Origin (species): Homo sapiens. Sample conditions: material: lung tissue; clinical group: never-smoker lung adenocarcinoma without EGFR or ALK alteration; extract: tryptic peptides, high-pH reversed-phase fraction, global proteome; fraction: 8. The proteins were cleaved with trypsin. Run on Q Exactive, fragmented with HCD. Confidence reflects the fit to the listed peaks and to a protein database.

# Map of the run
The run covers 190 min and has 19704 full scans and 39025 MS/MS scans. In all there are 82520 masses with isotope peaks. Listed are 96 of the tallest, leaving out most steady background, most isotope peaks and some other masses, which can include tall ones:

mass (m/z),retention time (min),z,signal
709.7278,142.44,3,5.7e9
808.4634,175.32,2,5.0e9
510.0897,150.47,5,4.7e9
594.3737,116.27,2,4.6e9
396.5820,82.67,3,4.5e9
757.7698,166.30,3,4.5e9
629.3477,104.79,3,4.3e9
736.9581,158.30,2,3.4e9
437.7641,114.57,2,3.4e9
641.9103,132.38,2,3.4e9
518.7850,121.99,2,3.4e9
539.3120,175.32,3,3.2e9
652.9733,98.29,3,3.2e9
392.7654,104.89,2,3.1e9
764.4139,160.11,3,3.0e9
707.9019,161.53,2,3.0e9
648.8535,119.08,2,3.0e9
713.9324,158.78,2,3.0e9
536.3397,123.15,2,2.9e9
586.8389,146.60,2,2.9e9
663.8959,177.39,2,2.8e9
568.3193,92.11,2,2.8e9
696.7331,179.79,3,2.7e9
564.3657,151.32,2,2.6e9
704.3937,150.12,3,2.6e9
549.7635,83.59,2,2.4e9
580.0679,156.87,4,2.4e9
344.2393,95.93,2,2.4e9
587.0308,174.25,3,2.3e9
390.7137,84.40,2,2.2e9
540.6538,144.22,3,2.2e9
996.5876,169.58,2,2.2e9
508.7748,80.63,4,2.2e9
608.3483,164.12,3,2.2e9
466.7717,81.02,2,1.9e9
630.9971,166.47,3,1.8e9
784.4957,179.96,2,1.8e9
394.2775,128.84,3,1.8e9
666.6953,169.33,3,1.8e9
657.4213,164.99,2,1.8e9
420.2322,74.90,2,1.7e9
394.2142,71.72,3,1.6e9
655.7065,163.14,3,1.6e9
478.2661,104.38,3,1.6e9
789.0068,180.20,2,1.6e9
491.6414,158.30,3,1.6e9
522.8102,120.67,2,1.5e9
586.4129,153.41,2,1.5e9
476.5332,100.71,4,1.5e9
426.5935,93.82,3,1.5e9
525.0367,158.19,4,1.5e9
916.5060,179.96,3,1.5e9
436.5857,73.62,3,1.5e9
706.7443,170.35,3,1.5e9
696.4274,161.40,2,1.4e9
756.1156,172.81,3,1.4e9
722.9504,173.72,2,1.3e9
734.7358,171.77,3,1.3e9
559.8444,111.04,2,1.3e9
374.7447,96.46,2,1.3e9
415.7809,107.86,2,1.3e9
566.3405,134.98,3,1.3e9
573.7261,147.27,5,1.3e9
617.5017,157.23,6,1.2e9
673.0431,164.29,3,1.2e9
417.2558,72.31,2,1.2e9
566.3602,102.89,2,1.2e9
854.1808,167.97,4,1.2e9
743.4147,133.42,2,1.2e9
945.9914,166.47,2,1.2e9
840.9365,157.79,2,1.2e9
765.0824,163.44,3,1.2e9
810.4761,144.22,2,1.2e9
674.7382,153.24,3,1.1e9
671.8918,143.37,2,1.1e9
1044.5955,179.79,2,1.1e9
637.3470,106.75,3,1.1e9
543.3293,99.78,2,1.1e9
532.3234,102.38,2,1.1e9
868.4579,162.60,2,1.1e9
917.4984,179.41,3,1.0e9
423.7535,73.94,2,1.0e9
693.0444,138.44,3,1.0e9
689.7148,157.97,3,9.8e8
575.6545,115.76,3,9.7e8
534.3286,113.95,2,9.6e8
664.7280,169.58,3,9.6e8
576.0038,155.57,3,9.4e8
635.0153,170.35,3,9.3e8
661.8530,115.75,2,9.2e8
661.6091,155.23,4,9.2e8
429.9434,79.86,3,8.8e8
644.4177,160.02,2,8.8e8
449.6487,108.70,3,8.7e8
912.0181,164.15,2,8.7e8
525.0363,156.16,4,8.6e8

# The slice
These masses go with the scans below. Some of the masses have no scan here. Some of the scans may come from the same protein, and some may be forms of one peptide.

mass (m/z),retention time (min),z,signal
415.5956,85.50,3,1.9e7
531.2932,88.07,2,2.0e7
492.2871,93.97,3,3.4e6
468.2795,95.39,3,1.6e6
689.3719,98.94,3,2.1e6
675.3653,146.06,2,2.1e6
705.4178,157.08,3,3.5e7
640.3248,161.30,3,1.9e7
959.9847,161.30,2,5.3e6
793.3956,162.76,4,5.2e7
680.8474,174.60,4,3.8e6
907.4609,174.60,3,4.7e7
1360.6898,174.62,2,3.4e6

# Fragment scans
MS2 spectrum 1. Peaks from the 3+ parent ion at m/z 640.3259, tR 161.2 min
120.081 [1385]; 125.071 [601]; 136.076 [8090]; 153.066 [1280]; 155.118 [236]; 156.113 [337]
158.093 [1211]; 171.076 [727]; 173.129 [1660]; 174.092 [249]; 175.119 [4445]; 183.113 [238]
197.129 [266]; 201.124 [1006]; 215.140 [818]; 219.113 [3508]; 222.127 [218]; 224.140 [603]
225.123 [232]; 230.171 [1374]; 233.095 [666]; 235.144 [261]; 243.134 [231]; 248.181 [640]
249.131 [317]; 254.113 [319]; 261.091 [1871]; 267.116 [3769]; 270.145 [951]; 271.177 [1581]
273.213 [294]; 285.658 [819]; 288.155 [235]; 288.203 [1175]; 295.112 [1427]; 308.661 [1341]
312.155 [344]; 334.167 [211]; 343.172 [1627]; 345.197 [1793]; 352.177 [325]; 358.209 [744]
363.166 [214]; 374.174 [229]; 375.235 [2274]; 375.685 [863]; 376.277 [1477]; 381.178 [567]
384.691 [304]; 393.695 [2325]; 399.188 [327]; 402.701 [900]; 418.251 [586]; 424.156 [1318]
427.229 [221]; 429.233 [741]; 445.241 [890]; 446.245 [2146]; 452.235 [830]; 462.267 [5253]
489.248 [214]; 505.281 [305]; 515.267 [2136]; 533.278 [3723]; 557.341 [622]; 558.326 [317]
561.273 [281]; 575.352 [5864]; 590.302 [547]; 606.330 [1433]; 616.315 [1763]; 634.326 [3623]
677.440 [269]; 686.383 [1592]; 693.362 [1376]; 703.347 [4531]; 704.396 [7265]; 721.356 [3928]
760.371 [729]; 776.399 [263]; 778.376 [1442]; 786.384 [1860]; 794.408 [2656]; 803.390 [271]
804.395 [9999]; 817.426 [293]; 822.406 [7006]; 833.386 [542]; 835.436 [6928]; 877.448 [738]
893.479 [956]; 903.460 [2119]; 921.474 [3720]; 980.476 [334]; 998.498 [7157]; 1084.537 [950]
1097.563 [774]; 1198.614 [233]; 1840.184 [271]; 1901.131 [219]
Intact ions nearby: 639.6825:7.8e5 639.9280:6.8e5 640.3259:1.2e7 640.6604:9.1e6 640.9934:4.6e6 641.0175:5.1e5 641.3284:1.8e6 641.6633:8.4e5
Sequence: (+229.16)-DTSTSTVYMELSSLR
Confidence: very high
Peaks accounted for: 175.119 [y(1)], 288.203 [y(2)], 375.235 [y(3)], 462.267 [y(4)], 575.352 [y(5)], 704.396 [y(6)], 835.436 [y(7)], 998.498 [y(8)], 1097.563 [y(9)], 1198.614 [y(10)], 345.197 [b(1)], 446.245 [b(2)], 533.278 [b(3)], 634.326 [b(4)], 721.356 [b(5)], 822.406 [b(6)], 921.474 [b(7)], 1084.537 [b(8)], 158.093 [y(1)-NH3], 271.177 [y(2)-NH3], 358.209 [y(3)-NH3], 445.241 [y(4)-NH3], 557.341 [y(5)-H2O], 558.326 [y(5)-NH3], 686.383 [y(6)-H2O], 817.426 [y(7)-H2O], 515.267 [b(3)-H2O], 616.315 [b(4)-H2O], 703.347 [b(5)-H2O], 804.395 [b(6)-H2O], 903.460 [b(7)-H2O], 418.251 [a(2)], 505.281 [a(3)], 606.330 [a(4)], 693.362 [a(5)], 794.408 [a(6)], 893.479 [a(7)], 173.129 [internal-TV-CO], 183.113 [internal-TV-H2O], 201.124 [internal-TV], 215.140 [internal-EL-CO], 225.123 [internal-EL-H2O], 233.095 [internal-ME-CO], 243.134 [internal-EL], 261.091 [internal-ME], 267.116 [internal-YM-CO], 270.145 [internal-STV-H2O], 288.155 [internal-STV], 295.112 [internal-YM], 374.174 [internal-MEL], 424.156 [internal-YME], 136.076 [imm Y], 230.171 [cleaved tag]

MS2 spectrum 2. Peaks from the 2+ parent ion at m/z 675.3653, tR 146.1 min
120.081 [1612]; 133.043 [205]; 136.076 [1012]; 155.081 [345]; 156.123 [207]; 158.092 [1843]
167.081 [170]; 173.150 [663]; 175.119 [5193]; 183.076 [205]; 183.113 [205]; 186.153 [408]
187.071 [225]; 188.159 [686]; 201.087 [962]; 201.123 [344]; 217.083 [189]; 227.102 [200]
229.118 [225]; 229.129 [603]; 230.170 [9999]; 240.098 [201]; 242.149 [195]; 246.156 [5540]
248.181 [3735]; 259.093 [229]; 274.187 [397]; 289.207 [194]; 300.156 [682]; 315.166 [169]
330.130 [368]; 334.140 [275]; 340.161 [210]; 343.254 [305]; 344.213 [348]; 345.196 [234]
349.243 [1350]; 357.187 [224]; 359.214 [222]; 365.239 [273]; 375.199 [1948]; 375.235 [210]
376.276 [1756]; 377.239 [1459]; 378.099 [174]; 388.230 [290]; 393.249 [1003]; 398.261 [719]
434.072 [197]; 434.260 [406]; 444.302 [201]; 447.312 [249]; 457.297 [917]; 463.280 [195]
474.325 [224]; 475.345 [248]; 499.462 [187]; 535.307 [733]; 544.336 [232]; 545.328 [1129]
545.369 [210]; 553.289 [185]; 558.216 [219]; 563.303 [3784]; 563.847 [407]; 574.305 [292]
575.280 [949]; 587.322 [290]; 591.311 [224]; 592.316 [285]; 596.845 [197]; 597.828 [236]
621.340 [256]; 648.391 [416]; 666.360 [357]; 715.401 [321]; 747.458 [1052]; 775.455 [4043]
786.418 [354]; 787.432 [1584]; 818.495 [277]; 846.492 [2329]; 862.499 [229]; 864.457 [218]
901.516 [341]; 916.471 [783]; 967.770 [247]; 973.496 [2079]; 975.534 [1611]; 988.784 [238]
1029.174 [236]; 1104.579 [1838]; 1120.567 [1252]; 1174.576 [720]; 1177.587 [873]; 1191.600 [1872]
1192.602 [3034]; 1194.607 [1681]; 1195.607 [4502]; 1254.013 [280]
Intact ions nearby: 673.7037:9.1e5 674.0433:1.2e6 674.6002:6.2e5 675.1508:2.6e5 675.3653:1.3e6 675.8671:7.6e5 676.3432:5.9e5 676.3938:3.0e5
Sequence: (+229.16)-FGELVAEEAR
Confidence: very high
Peaks accounted for: 175.119 [y(1)], 246.156 [y(2)], 375.199 [y(3)], 575.280 [y(5)], 787.432 [y(7)], 916.471 [y(8)], 973.496 [y(9)], 377.239 [b(1)], 434.260 [b(2)], 563.303 [b(3)], 775.455 [b(5)], 846.492 [b(6)], 975.534 [b(7)], 1104.579 [b(8)], 158.092 [y(1)-NH3], 229.129 [y(2)-NH3], 357.187 [y(3)-H2O], 349.243 [a(1)], 535.307 [a(3)], 747.458 [a(5)], 818.495 [a(6)], 666.360 [precursor-H2O++], 183.076 [internal-AE-H2O], 187.071 [internal-GE], 201.087 [internal-AE], 259.093 [internal-EE], 300.156 [internal-GEL], 330.130 [internal-AEE], 120.081 [imm F], 230.170 [cleaved tag]

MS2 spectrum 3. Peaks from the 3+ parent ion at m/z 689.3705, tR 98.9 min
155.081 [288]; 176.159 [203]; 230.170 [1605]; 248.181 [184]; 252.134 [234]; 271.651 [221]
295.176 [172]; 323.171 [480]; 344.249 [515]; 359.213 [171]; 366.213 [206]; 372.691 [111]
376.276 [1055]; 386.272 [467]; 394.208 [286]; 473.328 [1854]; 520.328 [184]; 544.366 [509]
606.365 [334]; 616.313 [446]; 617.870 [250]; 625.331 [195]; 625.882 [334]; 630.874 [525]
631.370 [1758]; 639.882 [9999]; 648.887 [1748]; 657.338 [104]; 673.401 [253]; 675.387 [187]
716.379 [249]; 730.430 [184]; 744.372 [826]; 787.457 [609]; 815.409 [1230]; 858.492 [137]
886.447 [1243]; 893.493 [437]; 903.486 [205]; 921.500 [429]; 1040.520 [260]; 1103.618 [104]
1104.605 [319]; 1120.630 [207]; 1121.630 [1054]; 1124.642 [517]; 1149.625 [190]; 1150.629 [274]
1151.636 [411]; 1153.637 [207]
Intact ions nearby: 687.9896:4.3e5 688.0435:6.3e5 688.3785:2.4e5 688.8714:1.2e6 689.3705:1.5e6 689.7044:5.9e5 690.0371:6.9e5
Sequence: (+229.16)-EQEQAAPGPAAGGEAPK(+229.16)
Confidence: very high
Peaks accounted for: 376.276 [y(1)], 473.328 [y(2)], 544.366 [y(3)], 730.430 [y(5)], 787.457 [y(6)], 858.492 [y(7)], 359.213 [b(1)], 616.313 [b(3)], 744.372 [b(4)], 815.409 [b(5)], 886.447 [b(6)], 1040.520 [b(8)], 716.379 [a(4)], 252.134 [internal-PGP], 323.171 [internal-APGP], 394.208 [internal-PGPAA], 230.170 [cleaved tag]

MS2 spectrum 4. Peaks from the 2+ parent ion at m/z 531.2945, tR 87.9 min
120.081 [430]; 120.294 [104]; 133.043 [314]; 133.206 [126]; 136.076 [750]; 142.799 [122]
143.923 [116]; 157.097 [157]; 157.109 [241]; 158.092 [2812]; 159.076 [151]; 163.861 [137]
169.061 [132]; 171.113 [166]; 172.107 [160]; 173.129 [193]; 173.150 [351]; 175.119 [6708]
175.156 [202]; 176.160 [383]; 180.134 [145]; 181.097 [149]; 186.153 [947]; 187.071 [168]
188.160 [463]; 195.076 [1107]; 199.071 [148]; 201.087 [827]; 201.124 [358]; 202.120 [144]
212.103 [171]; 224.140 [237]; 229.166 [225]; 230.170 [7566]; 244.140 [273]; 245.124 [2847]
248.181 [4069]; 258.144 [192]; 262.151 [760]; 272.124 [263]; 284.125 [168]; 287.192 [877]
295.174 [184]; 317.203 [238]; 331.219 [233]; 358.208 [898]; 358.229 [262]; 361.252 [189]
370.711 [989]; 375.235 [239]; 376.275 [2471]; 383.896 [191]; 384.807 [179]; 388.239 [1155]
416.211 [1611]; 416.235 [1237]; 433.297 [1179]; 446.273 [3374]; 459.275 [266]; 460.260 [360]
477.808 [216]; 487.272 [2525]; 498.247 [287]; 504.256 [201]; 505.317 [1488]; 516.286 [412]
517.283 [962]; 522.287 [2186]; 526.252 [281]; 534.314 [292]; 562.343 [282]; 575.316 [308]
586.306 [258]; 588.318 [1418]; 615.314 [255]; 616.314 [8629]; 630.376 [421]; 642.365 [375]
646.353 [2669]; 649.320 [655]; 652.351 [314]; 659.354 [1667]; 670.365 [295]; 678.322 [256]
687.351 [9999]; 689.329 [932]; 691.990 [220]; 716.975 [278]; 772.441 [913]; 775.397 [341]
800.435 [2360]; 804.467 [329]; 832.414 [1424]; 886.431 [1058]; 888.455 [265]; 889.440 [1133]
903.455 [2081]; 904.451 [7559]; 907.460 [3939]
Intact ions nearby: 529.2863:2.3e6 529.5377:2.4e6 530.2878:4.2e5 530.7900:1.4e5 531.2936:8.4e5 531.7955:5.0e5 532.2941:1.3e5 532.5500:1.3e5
Sequence: (+229.16)-GEAEALSR
Confidence: very high
Peaks accounted for: 175.119 [y(1)], 262.151 [y(2)], 375.235 [y(3)], 446.273 [y(4)], 575.316 [y(5)], 646.353 [y(6)], 775.397 [y(7)], 287.192 [b(1)], 416.235 [b(2)], 487.272 [b(3)], 616.314 [b(4)], 687.351 [b(5)], 800.435 [b(6)], 157.109 [y(1)-H2O], 158.092 [y(1)-NH3], 244.140 [y(2)-H2O], 245.124 [y(2)-NH3], 358.208 [y(3)-NH3], 388.239 [a(2)], 459.275 [a(3)], 588.318 [a(4)], 659.354 [a(5)], 772.441 [a(6)], 522.287 [precursor-H2O++], 173.129 [internal-LS-CO], 201.087 [internal-EA], 201.124 [internal-LS], 272.124 [internal-AEA], 230.170 [cleaved tag]

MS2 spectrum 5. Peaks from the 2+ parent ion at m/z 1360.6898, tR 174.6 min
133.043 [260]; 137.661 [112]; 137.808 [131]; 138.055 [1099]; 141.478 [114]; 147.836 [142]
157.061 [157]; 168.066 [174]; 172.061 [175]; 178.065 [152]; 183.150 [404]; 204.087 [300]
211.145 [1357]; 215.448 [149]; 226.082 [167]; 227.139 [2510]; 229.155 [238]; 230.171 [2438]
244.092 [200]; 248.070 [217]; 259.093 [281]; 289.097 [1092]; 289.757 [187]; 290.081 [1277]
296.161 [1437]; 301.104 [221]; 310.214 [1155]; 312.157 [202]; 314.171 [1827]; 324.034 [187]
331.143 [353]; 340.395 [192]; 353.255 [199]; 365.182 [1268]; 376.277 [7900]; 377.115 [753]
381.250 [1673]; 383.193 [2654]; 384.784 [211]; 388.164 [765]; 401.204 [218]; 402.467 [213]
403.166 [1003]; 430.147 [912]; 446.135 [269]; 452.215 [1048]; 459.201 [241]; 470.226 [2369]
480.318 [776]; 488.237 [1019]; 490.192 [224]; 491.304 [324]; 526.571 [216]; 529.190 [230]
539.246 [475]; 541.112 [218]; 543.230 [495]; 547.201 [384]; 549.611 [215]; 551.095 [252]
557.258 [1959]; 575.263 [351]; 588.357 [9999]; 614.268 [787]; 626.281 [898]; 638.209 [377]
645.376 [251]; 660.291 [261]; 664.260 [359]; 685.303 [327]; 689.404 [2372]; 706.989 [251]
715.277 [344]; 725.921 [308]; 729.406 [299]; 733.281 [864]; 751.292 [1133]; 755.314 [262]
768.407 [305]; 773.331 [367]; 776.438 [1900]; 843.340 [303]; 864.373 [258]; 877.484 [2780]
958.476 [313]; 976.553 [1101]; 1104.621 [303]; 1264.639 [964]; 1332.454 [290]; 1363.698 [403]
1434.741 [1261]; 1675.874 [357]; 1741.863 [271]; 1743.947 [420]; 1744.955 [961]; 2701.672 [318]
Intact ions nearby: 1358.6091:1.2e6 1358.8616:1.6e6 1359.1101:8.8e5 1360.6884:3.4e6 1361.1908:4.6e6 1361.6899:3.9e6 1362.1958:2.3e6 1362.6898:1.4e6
Sequence: (+42.01)-AISSSSC(+57.02)ELPLVAVC(+57.02)QVTSTPDK(+229.16)
Confidence: very high
Peaks accounted for: 376.277 [y(1)], 491.304 [y(2)], 588.357 [y(3)], 689.404 [y(4)], 776.438 [y(5)], 877.484 [y(6)], 976.553 [y(7)], 1104.621 [y(8)], 1264.639 [y(9)], 1434.741 [y(11)], 1743.947 [y(14)], 227.139 [b(2)], 314.171 [b(3)], 401.204 [b(4)], 488.237 [b(5)], 575.263 [b(6)], 296.161 [b(3)-H2O], 383.193 [b(4)-H2O], 470.226 [b(5)-H2O], 557.258 [b(6)-H2O], 183.150 [internal-LP-CO], 211.145 [internal-LP], 248.070 [internal-SC(+57.02)], 289.097 [internal-C(+57.02)Q], 290.081 [internal-C(+57.02)E], 310.214 [internal-PLV], 331.143 [internal-AVC(+57.02)], 377.115 [internal-SC(+57.02)E], 381.250 [internal-PLVA], 388.164 [internal-VC(+57.02)Q], 403.166 [internal-C(+57.02)EL], 459.201 [internal-AVC(+57.02)Q], 480.318 [internal-PLVAV], 133.043 [imm C(cam)], 230.171 [cleaved tag]

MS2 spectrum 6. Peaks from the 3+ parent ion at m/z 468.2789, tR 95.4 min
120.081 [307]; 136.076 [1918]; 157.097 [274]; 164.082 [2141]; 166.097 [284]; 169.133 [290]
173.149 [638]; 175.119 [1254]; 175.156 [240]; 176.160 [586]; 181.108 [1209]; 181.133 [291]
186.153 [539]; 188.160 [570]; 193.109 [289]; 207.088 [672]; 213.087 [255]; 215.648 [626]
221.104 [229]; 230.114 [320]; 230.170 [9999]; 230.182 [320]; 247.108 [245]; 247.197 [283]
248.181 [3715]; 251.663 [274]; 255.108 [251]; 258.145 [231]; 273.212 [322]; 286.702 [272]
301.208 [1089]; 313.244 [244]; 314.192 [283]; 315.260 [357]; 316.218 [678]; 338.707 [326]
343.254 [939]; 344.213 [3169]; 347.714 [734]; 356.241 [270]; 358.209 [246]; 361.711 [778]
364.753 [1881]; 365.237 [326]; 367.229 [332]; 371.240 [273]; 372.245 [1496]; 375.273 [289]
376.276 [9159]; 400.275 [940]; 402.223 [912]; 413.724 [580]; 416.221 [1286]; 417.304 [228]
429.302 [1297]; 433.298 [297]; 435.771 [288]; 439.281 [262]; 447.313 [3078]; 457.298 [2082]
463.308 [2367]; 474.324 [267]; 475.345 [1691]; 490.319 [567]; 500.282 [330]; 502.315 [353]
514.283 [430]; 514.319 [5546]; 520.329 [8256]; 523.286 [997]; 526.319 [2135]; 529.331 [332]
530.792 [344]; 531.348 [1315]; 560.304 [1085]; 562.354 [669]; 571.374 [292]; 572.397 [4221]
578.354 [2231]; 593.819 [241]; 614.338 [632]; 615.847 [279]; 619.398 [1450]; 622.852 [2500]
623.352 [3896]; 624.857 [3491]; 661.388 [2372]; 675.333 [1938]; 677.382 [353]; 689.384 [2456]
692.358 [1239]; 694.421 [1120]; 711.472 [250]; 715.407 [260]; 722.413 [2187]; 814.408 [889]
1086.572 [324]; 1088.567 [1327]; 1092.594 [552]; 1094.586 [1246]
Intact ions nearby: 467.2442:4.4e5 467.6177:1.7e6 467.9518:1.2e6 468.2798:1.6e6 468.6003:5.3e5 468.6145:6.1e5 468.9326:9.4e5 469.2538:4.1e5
Sequence: (+229.16)-LGC(+57.02)DRPVK(+229.16)
Confidence: very high
Peaks accounted for: 376.276 [y(1)], 475.345 [y(2)], 572.397 [y(3)], 286.702 [y(3)++], 364.753 [y(4)++], 530.792 [y(7)++], 343.254 [b(1)], 400.275 [b(2)], 560.304 [b(3)], 675.333 [b(4)], 416.221 [b(5)++], 514.283 [b(7)++], 711.472 [y(4)-NH3], 356.241 [y(4)-NH3++], 814.408 [b(5)-NH3], 315.260 [a(1)], 230.170 [cleaved tag]
Further peaks fit a co-eluting peptide: (+229.16)-AAPGYHMAK(+229.16) [z=3] - 372.245 [b(2)], 447.313 [y(2)], 526.319 [b(4)], 578.354 [y(3)], 689.384 [b(5)], 715.407 [y(4)]

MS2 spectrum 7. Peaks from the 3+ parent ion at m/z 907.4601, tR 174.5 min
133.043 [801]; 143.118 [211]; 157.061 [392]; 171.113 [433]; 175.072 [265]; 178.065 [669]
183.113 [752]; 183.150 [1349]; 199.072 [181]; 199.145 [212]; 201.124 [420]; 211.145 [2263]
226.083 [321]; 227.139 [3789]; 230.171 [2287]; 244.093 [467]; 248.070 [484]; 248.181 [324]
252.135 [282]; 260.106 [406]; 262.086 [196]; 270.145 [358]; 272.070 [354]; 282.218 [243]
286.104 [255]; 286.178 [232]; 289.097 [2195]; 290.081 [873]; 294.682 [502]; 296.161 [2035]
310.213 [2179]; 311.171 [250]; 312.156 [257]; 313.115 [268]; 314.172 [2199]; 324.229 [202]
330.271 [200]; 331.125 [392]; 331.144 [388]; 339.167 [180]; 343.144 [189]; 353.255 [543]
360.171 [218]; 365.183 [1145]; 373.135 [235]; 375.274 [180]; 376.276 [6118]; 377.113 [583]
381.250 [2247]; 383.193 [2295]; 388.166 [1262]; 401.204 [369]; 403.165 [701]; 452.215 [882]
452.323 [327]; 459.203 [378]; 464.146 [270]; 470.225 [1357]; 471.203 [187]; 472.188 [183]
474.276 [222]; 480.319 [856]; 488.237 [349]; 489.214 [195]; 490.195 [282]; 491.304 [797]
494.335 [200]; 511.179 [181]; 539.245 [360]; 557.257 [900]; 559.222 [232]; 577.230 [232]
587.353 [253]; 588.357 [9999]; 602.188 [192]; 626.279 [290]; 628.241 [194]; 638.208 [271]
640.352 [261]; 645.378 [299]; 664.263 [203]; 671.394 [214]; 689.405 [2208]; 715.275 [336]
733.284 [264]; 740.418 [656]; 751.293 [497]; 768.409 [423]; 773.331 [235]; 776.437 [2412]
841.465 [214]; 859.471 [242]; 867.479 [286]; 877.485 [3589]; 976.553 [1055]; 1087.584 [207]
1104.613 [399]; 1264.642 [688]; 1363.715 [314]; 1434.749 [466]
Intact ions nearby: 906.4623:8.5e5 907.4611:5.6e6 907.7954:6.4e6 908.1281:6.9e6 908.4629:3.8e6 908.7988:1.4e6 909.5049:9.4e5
Same neutral mass as scan 5, in a different charge state and at about the same time. Shared peaks include scan 5's y(3), y(4), y(5), y(6), y(7), y(8), y(9) and y(11).
Sequence: (+42.01)-AISSSSC(+57.02)ELPLVAVC(+57.02)QVTSTPDK(+229.16)
Confidence: very high
Peaks accounted for: 376.276 [y(1)], 491.304 [y(2)], 588.357 [y(3)], 294.682 [y(3)++], 689.405 [y(4)], 776.437 [y(5)], 877.485 [y(6)], 976.553 [y(7)], 1104.613 [y(8)], 1264.642 [y(9)], 1363.715 [y(10)], 1434.749 [y(11)], 227.139 [b(2)], 314.172 [b(3)], 401.204 [b(4)], 488.237 [b(5)], 474.276 [y(2)-NH3], 671.394 [y(4)-H2O], 859.471 [y(6)-H2O], 1087.584 [y(8)-NH3], 296.161 [b(3)-H2O], 383.193 [b(4)-H2O], 470.225 [b(5)-H2O], 557.257 [b(6)-H2O], 199.145 [a(2)], 286.178 [a(3)], 143.118 [internal-VA-CO], 157.061 [internal-SS-H2O], 171.113 [internal-VA], 175.072 [internal-SS], 183.113 [internal-IS-H2O], 183.150 [internal-LP-CO], 201.124 [internal-IS], 211.145 [internal-LP], 248.070 [internal-SC(+57.02)], 260.106 [internal-VC(+57.02)], 262.086 [internal-C(+57.02)E-CO], 272.070 [internal-C(+57.02)E-H2O], 289.097 [internal-C(+57.02)Q], 290.081 [internal-C(+57.02)E], 310.213 [internal-PLV], 324.229 [internal-LPL], 331.144 [internal-AVC(+57.02)], 377.113 [internal-SC(+57.02)E], 381.250 [internal-PLVA], 388.166 [internal-VC(+57.02)Q], 403.165 [internal-C(+57.02)EL], 459.203 [internal-AVC(+57.02)Q], 464.146 [internal-SSC(+57.02)E], 480.319 [internal-PLVAV], 489.214 [internal-C(+57.02)QVT], 490.195 [internal-SC(+57.02)EL], 640.352 [internal-PLVAVC(+57.02)], 133.043 [imm C(cam)], 230.171 [cleaved tag]

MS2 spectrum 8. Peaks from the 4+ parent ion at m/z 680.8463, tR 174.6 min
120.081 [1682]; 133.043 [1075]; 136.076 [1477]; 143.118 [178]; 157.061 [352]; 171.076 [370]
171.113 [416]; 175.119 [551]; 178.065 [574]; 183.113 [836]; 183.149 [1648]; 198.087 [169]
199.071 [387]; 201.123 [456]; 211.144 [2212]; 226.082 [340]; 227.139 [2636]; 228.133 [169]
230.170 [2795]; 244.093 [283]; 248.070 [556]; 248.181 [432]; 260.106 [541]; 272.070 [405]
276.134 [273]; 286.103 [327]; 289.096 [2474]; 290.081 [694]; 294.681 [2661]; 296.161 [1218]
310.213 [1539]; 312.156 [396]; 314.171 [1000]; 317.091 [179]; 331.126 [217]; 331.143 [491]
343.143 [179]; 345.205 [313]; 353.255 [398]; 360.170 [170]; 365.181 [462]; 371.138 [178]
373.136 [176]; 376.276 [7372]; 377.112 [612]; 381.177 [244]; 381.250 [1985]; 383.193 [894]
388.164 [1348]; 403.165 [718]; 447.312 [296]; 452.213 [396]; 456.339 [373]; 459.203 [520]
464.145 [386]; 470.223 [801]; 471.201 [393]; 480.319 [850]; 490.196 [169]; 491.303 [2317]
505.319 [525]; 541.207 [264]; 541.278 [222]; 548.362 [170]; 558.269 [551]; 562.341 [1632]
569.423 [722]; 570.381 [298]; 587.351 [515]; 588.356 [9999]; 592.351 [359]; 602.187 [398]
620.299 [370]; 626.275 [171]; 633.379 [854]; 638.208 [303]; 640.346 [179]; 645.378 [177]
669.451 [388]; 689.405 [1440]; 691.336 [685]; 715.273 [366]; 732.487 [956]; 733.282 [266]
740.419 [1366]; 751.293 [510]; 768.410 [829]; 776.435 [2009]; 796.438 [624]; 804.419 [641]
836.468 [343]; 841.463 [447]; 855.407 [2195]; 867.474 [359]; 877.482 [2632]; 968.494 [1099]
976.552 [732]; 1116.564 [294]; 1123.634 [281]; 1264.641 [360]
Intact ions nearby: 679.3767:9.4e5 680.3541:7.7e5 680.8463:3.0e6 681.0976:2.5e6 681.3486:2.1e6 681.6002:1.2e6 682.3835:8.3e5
The same neutral mass as scan 7, at another charge and at about the same time. The peaks in common include scan 7's y(2), y(3), y(3)++, y(4), y(5), y(6), y(7) and y(9).
Sequence: (+42.01)-AISSSSC(+57.02)ELPLVAVC(+57.02)QVTSTPDK(+229.16)
Confidence: high
Peaks accounted for: 376.276 [y(1)], 491.303 [y(2)], 588.356 [y(3)], 294.681 [y(3)++], 689.405 [y(4)], 345.205 [y(4)++], 776.435 [y(5)], 877.482 [y(6)], 976.552 [y(7)], 1264.641 [y(9)], 227.139 [b(2)], 314.171 [b(3)], 296.161 [b(3)-H2O], 383.193 [b(4)-H2O], 470.223 [b(5)-H2O], 143.118 [internal-VA-CO], 171.113 [internal-VA], 183.113 [internal-IS-H2O], 183.149 [internal-LP-CO], 201.123 [internal-IS], 211.144 [internal-LP], 228.133 [internal-QV], 248.070 [internal-SC(+57.02)], 260.106 [internal-VC(+57.02)], 272.070 [internal-C(+57.02)E-H2O], 289.096 [internal-C(+57.02)Q], 290.081 [internal-C(+57.02)E], 310.213 [internal-PLV], 331.143 [internal-AVC(+57.02)], 377.112 [internal-SC(+57.02)E], 381.250 [internal-PLVA], 388.164 [internal-VC(+57.02)Q], 403.165 [internal-C(+57.02)EL], 459.203 [internal-AVC(+57.02)Q], 464.145 [internal-SSC(+57.02)E], 480.319 [internal-PLVAV], 490.196 [internal-SC(+57.02)EL], 640.346 [internal-PLVAVC(+57.02)], 133.043 [imm C(cam)], 230.170 [cleaved tag]

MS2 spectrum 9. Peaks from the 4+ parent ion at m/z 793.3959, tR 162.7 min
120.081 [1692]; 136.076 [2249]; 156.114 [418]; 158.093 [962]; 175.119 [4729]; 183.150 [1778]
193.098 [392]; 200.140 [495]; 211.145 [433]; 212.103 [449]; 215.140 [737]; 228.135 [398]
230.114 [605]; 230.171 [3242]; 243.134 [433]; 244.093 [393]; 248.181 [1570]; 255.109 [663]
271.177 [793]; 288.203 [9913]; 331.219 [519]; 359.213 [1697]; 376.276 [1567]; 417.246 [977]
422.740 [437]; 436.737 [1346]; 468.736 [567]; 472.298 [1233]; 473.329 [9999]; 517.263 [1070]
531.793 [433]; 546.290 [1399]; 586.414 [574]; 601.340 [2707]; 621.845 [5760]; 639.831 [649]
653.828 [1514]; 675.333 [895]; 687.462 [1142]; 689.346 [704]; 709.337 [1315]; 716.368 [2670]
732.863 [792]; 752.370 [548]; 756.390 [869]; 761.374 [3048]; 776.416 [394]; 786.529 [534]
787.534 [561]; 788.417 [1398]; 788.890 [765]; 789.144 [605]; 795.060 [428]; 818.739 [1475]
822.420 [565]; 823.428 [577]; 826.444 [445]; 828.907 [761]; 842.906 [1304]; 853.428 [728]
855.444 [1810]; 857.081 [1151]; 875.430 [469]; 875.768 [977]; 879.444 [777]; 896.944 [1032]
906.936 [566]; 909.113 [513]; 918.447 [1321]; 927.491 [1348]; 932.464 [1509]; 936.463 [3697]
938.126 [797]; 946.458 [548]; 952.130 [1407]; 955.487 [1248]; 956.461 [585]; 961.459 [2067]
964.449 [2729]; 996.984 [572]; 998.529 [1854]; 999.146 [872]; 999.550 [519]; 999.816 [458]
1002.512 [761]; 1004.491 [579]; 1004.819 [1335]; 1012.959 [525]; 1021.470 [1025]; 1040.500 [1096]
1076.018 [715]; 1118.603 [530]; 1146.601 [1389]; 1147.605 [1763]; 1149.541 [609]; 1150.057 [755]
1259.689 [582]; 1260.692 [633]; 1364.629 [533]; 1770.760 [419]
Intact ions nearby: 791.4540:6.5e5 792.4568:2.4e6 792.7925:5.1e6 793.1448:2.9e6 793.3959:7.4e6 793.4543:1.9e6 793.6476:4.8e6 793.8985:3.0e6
Sequence: (+229.16)-ELEDRFASEASGYQDNIARLEEEIR picked at isotope +1
Confidence: very high
Peaks accounted for: 175.119 [y(1)], 288.203 [y(2)], 417.246 [y(3)], 546.290 [y(4)], 675.333 [y(5)], 788.417 [y(6)], 621.845 [y(10)++], 853.428 [y(14)++], 896.944 [y(15)++], 932.464 [y(16)++], 996.984 [y(17)++], 1040.500 [y(18)++], 1076.018 [y(19)++], 818.739 [y(21)+++], 857.081 [y(22)+++], 359.213 [b(1)], 472.298 [b(2)], 601.340 [b(3)], 716.368 [b(4)], 436.737 [b(5)++], 653.828 [b(9)++], 689.346 [b(10)++], 732.863 [b(11)++], 761.374 [b(12)++], 842.906 [b(13)++], 906.936 [b(14)++], 964.449 [b(15)++], 1021.470 [b(16)++], 875.430 [b(21)+++], 918.447 [b(22)+++], 961.459 [b(23)+++], 999.146 [b(24)+++], 158.093 [y(1)-NH3], 271.177 [y(2)-NH3], 927.491 [y(7)-NH3], 998.529 [y(8)-NH3], 855.444 [b(5)-NH3], 1002.512 [b(6)-NH3], 752.370 [b(12)-H2O++], 1012.959 [b(16)-NH3++], 331.219 [a(1)], 788.890 [precursor-NH3++++], 200.140 [internal-NI-CO], 215.140 [internal-LE-CO], 228.135 [internal-NI], 243.134 [internal-LE], 244.093 [internal-QD], 120.081 [imm F], 136.076 [imm Y], 230.171 [cleaved tag], 789.144 [precursor-NH3++++ isotope], 875.768 [b(21)+++ isotope]

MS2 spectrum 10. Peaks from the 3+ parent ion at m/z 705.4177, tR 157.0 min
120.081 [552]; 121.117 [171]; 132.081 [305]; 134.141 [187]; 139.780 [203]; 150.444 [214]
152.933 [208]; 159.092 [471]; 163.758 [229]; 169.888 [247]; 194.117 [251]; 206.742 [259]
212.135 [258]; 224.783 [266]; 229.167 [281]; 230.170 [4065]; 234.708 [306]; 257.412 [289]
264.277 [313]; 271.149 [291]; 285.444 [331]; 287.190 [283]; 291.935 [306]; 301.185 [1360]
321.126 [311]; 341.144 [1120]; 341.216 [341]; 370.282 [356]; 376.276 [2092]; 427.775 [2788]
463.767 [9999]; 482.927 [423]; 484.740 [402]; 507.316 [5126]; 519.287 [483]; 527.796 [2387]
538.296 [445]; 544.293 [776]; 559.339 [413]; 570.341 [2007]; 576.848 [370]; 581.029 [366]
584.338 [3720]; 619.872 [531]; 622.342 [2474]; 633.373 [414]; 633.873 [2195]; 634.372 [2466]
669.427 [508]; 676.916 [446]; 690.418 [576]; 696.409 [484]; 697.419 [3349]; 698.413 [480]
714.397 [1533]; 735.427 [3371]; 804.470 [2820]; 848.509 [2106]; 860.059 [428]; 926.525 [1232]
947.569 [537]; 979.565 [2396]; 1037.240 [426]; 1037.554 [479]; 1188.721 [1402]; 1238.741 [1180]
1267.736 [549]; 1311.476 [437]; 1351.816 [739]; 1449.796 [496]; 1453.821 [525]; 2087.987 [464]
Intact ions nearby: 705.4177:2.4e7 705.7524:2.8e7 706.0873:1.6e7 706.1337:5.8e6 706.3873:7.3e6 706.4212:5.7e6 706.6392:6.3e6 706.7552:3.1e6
Sequence: (+229.16)-GTGRIPDQLVILDMK(+229.16)
Confidence: very high
Peaks accounted for: 376.276 [y(1)], 507.316 [y(2)], 622.342 [y(3)], 735.427 [y(4)], 848.509 [y(5)], 1188.721 [y(8)], 287.190 [b(1)], 301.185 [b(4)++], 926.525 [b(7)], 463.767 [b(7)++], 527.796 [b(8)++], 584.338 [b(9)++], 633.873 [b(10)++], 690.418 [b(11)++], 804.470 [b(13)++], 697.419 [b(5)-NH3], 1037.554 [b(8)-NH3], 519.287 [b(8)-NH3++], 341.144 [internal-PDQ], 341.216 [internal-QLV], 230.170 [cleaved tag], 634.372 [b(10)++ isotope]

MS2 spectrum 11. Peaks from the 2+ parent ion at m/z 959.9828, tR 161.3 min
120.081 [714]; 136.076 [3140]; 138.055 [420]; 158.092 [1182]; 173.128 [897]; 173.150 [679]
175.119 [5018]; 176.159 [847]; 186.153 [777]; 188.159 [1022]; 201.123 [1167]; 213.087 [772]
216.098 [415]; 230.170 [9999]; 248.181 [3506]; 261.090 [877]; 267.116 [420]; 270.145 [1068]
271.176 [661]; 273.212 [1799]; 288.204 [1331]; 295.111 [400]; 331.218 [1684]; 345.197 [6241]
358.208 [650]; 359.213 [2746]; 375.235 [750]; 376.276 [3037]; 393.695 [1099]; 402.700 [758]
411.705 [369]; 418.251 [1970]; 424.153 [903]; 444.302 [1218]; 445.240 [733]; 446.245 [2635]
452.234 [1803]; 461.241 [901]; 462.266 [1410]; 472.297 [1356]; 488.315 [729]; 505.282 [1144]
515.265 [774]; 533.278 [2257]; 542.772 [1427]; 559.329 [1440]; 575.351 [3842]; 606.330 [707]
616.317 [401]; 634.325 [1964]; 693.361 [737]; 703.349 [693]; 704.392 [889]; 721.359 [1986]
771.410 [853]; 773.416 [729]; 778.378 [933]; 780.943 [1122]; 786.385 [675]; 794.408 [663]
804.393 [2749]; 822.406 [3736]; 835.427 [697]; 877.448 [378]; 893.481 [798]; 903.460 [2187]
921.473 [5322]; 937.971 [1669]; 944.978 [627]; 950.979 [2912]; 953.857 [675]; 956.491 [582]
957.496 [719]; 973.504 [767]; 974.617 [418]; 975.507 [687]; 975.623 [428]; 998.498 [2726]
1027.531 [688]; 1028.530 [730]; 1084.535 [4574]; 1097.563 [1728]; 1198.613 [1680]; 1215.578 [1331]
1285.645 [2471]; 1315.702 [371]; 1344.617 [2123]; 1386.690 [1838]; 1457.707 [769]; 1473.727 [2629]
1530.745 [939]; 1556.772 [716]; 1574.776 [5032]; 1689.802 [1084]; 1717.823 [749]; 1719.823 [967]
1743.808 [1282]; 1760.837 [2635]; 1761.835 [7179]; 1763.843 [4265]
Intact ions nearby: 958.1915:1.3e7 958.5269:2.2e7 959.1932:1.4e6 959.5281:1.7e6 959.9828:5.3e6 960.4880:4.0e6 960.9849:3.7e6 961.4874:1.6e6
Same neutral mass as scan 1, at another charge and at about the same time. Recurring here: that scan's y(3), y(4), y(5), y(6), y(7), y(8), y(9) and y(10).
Sequence: (+229.16)-DTSTSTVYMELSSLR
Confidence: very high
Peaks accounted for: 175.119 [y(1)], 288.204 [y(2)], 375.235 [y(3)], 462.266 [y(4)], 575.351 [y(5)], 704.392 [y(6)], 835.427 [y(7)], 998.498 [y(8)], 1097.563 [y(9)], 1198.613 [y(10)], 1285.645 [y(11)], 1386.690 [y(12)], 1473.727 [y(13)], 1574.776 [y(14)], 345.197 [b(1)], 446.245 [b(2)], 533.278 [b(3)], 634.325 [b(4)], 721.359 [b(5)], 822.406 [b(6)], 921.473 [b(7)], 1084.535 [b(8)], 1215.578 [b(9)], 1344.617 [b(10)], 1457.707 [b(11)], 158.092 [y(1)-NH3], 271.176 [y(2)-NH3], 358.208 [y(3)-NH3], 445.240 [y(4)-NH3], 1556.772 [y(14)-H2O], 515.265 [b(3)-H2O], 616.317 [b(4)-H2O], 703.349 [b(5)-H2O], 804.393 [b(6)-H2O], 903.460 [b(7)-H2O], 418.251 [a(2)], 505.282 [a(3)], 606.330 [a(4)], 693.361 [a(5)], 794.408 [a(6)], 893.481 [a(7)], 950.979 [precursor-H2O++], 173.128 [internal-TV-CO], 201.123 [internal-TV], 261.090 [internal-ME], 267.116 [internal-YM-CO], 295.111 [internal-YM], 424.153 [internal-YME], 136.076 [imm Y], 230.170 [cleaved tag]

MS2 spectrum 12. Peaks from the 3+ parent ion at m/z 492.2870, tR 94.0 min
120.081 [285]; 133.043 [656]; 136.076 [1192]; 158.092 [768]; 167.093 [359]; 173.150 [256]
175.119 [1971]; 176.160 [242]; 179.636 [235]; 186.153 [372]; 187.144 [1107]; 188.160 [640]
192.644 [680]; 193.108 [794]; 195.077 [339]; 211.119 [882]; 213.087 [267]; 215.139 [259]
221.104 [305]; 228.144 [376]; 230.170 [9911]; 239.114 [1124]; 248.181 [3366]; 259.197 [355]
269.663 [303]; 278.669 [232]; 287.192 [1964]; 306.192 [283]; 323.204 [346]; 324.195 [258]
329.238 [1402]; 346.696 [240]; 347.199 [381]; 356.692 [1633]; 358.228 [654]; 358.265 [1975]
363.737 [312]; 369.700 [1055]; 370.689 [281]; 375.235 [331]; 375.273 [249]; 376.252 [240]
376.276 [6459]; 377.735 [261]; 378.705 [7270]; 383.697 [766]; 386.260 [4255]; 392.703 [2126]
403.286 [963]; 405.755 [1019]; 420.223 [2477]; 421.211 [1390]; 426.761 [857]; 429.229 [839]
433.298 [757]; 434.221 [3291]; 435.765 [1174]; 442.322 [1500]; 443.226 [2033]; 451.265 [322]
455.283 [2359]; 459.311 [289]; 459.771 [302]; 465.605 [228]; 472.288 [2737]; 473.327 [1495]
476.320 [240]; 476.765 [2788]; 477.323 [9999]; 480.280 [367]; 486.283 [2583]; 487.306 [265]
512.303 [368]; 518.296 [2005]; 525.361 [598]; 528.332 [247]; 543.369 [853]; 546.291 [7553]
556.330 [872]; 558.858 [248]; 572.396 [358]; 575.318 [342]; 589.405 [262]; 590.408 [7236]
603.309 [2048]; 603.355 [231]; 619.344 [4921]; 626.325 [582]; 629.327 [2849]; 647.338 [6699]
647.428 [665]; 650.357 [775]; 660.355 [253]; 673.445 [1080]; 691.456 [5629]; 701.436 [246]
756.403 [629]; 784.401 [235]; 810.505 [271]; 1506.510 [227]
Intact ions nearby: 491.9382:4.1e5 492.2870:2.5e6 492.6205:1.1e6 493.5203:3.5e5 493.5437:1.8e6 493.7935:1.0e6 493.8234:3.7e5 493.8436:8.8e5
Sequence: (+229.16)-GVC(+57.02)THTLTK(+229.16)
Confidence: very high
Peaks accounted for: 376.276 [y(1)], 477.323 [y(2)], 590.408 [y(3)], 691.456 [y(4)], 287.192 [b(1)], 386.260 [b(2)], 546.291 [b(3)], 647.338 [b(4)], 784.401 [b(5)], 392.703 [b(5)++], 443.226 [b(6)++], 459.311 [y(2)-H2O], 572.396 [y(3)-H2O], 673.445 [y(4)-H2O], 810.505 [y(5)-H2O], 405.755 [y(5)-H2O++], 629.327 [b(4)-H2O], 383.697 [b(5)-H2O++], 434.221 [b(6)-H2O++], 259.197 [a(1)], 358.265 [a(2)], 518.296 [a(3)], 619.344 [a(4)], 756.403 [a(5)], 486.283 [precursor-H2O+++], 187.144 [internal-TL-CO], 211.119 [internal-TH-CO], 215.139 [internal-TL], 221.104 [internal-TH-H2O], 239.114 [internal-TH], 133.043 [imm C(cam)], 230.170 [cleaved tag]

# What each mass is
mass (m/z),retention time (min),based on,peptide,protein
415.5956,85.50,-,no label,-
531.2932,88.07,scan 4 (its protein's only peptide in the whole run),(+229.16)-GEAEALSR,PYM1 (rests on one peptide)
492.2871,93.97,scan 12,(+229.16)-GVC(+57.02)THTLTK(+229.16),TBL1X
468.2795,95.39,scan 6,(+229.16)-LGC(+57.02)DRPVK(+229.16),TBL1X
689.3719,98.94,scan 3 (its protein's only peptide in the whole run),(+229.16)-EQEQAAPGPAAGGEAPK(+229.16),BASP1 (rests on one peptide)
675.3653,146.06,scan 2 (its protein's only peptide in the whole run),(+229.16)-FGELVAEEAR,ABCD1 (rests on one peptide)
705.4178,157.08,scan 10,(+229.16)-GTGRIPDQLVILDMK(+229.16),TMED10
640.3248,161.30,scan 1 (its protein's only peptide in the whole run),(+229.16)-DTSTSTVYMELSSLR,IGHV1-46 (rests on one peptide)
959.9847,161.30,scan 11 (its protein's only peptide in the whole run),(+229.16)-DTSTSTVYMELSSLR,IGHV1-46 (rests on one peptide)
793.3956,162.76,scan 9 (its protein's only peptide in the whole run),(+229.16)-ELEDRFASEASGYQDNIARLEEEIR picked at isotope +1,DES (rests on one peptide)
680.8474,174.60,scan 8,(+42.01)-AISSSSC(+57.02)ELPLVAVC(+57.02)QVTSTPDK(+229.16),NIT1
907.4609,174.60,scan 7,(+42.01)-AISSSSC(+57.02)ELPLVAVC(+57.02)QVTSTPDK(+229.16),NIT1
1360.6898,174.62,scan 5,(+42.01)-AISSSSC(+57.02)ELPLVAVC(+57.02)QVTSTPDK(+229.16),NIT1

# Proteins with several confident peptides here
- Scans 6 and 12: 2 peptides of F-box-like/WD repeat-containing protein TBL1X (TBL1X, O60907). These scans cover residues 399-406 and 495-503 of its 577 residues.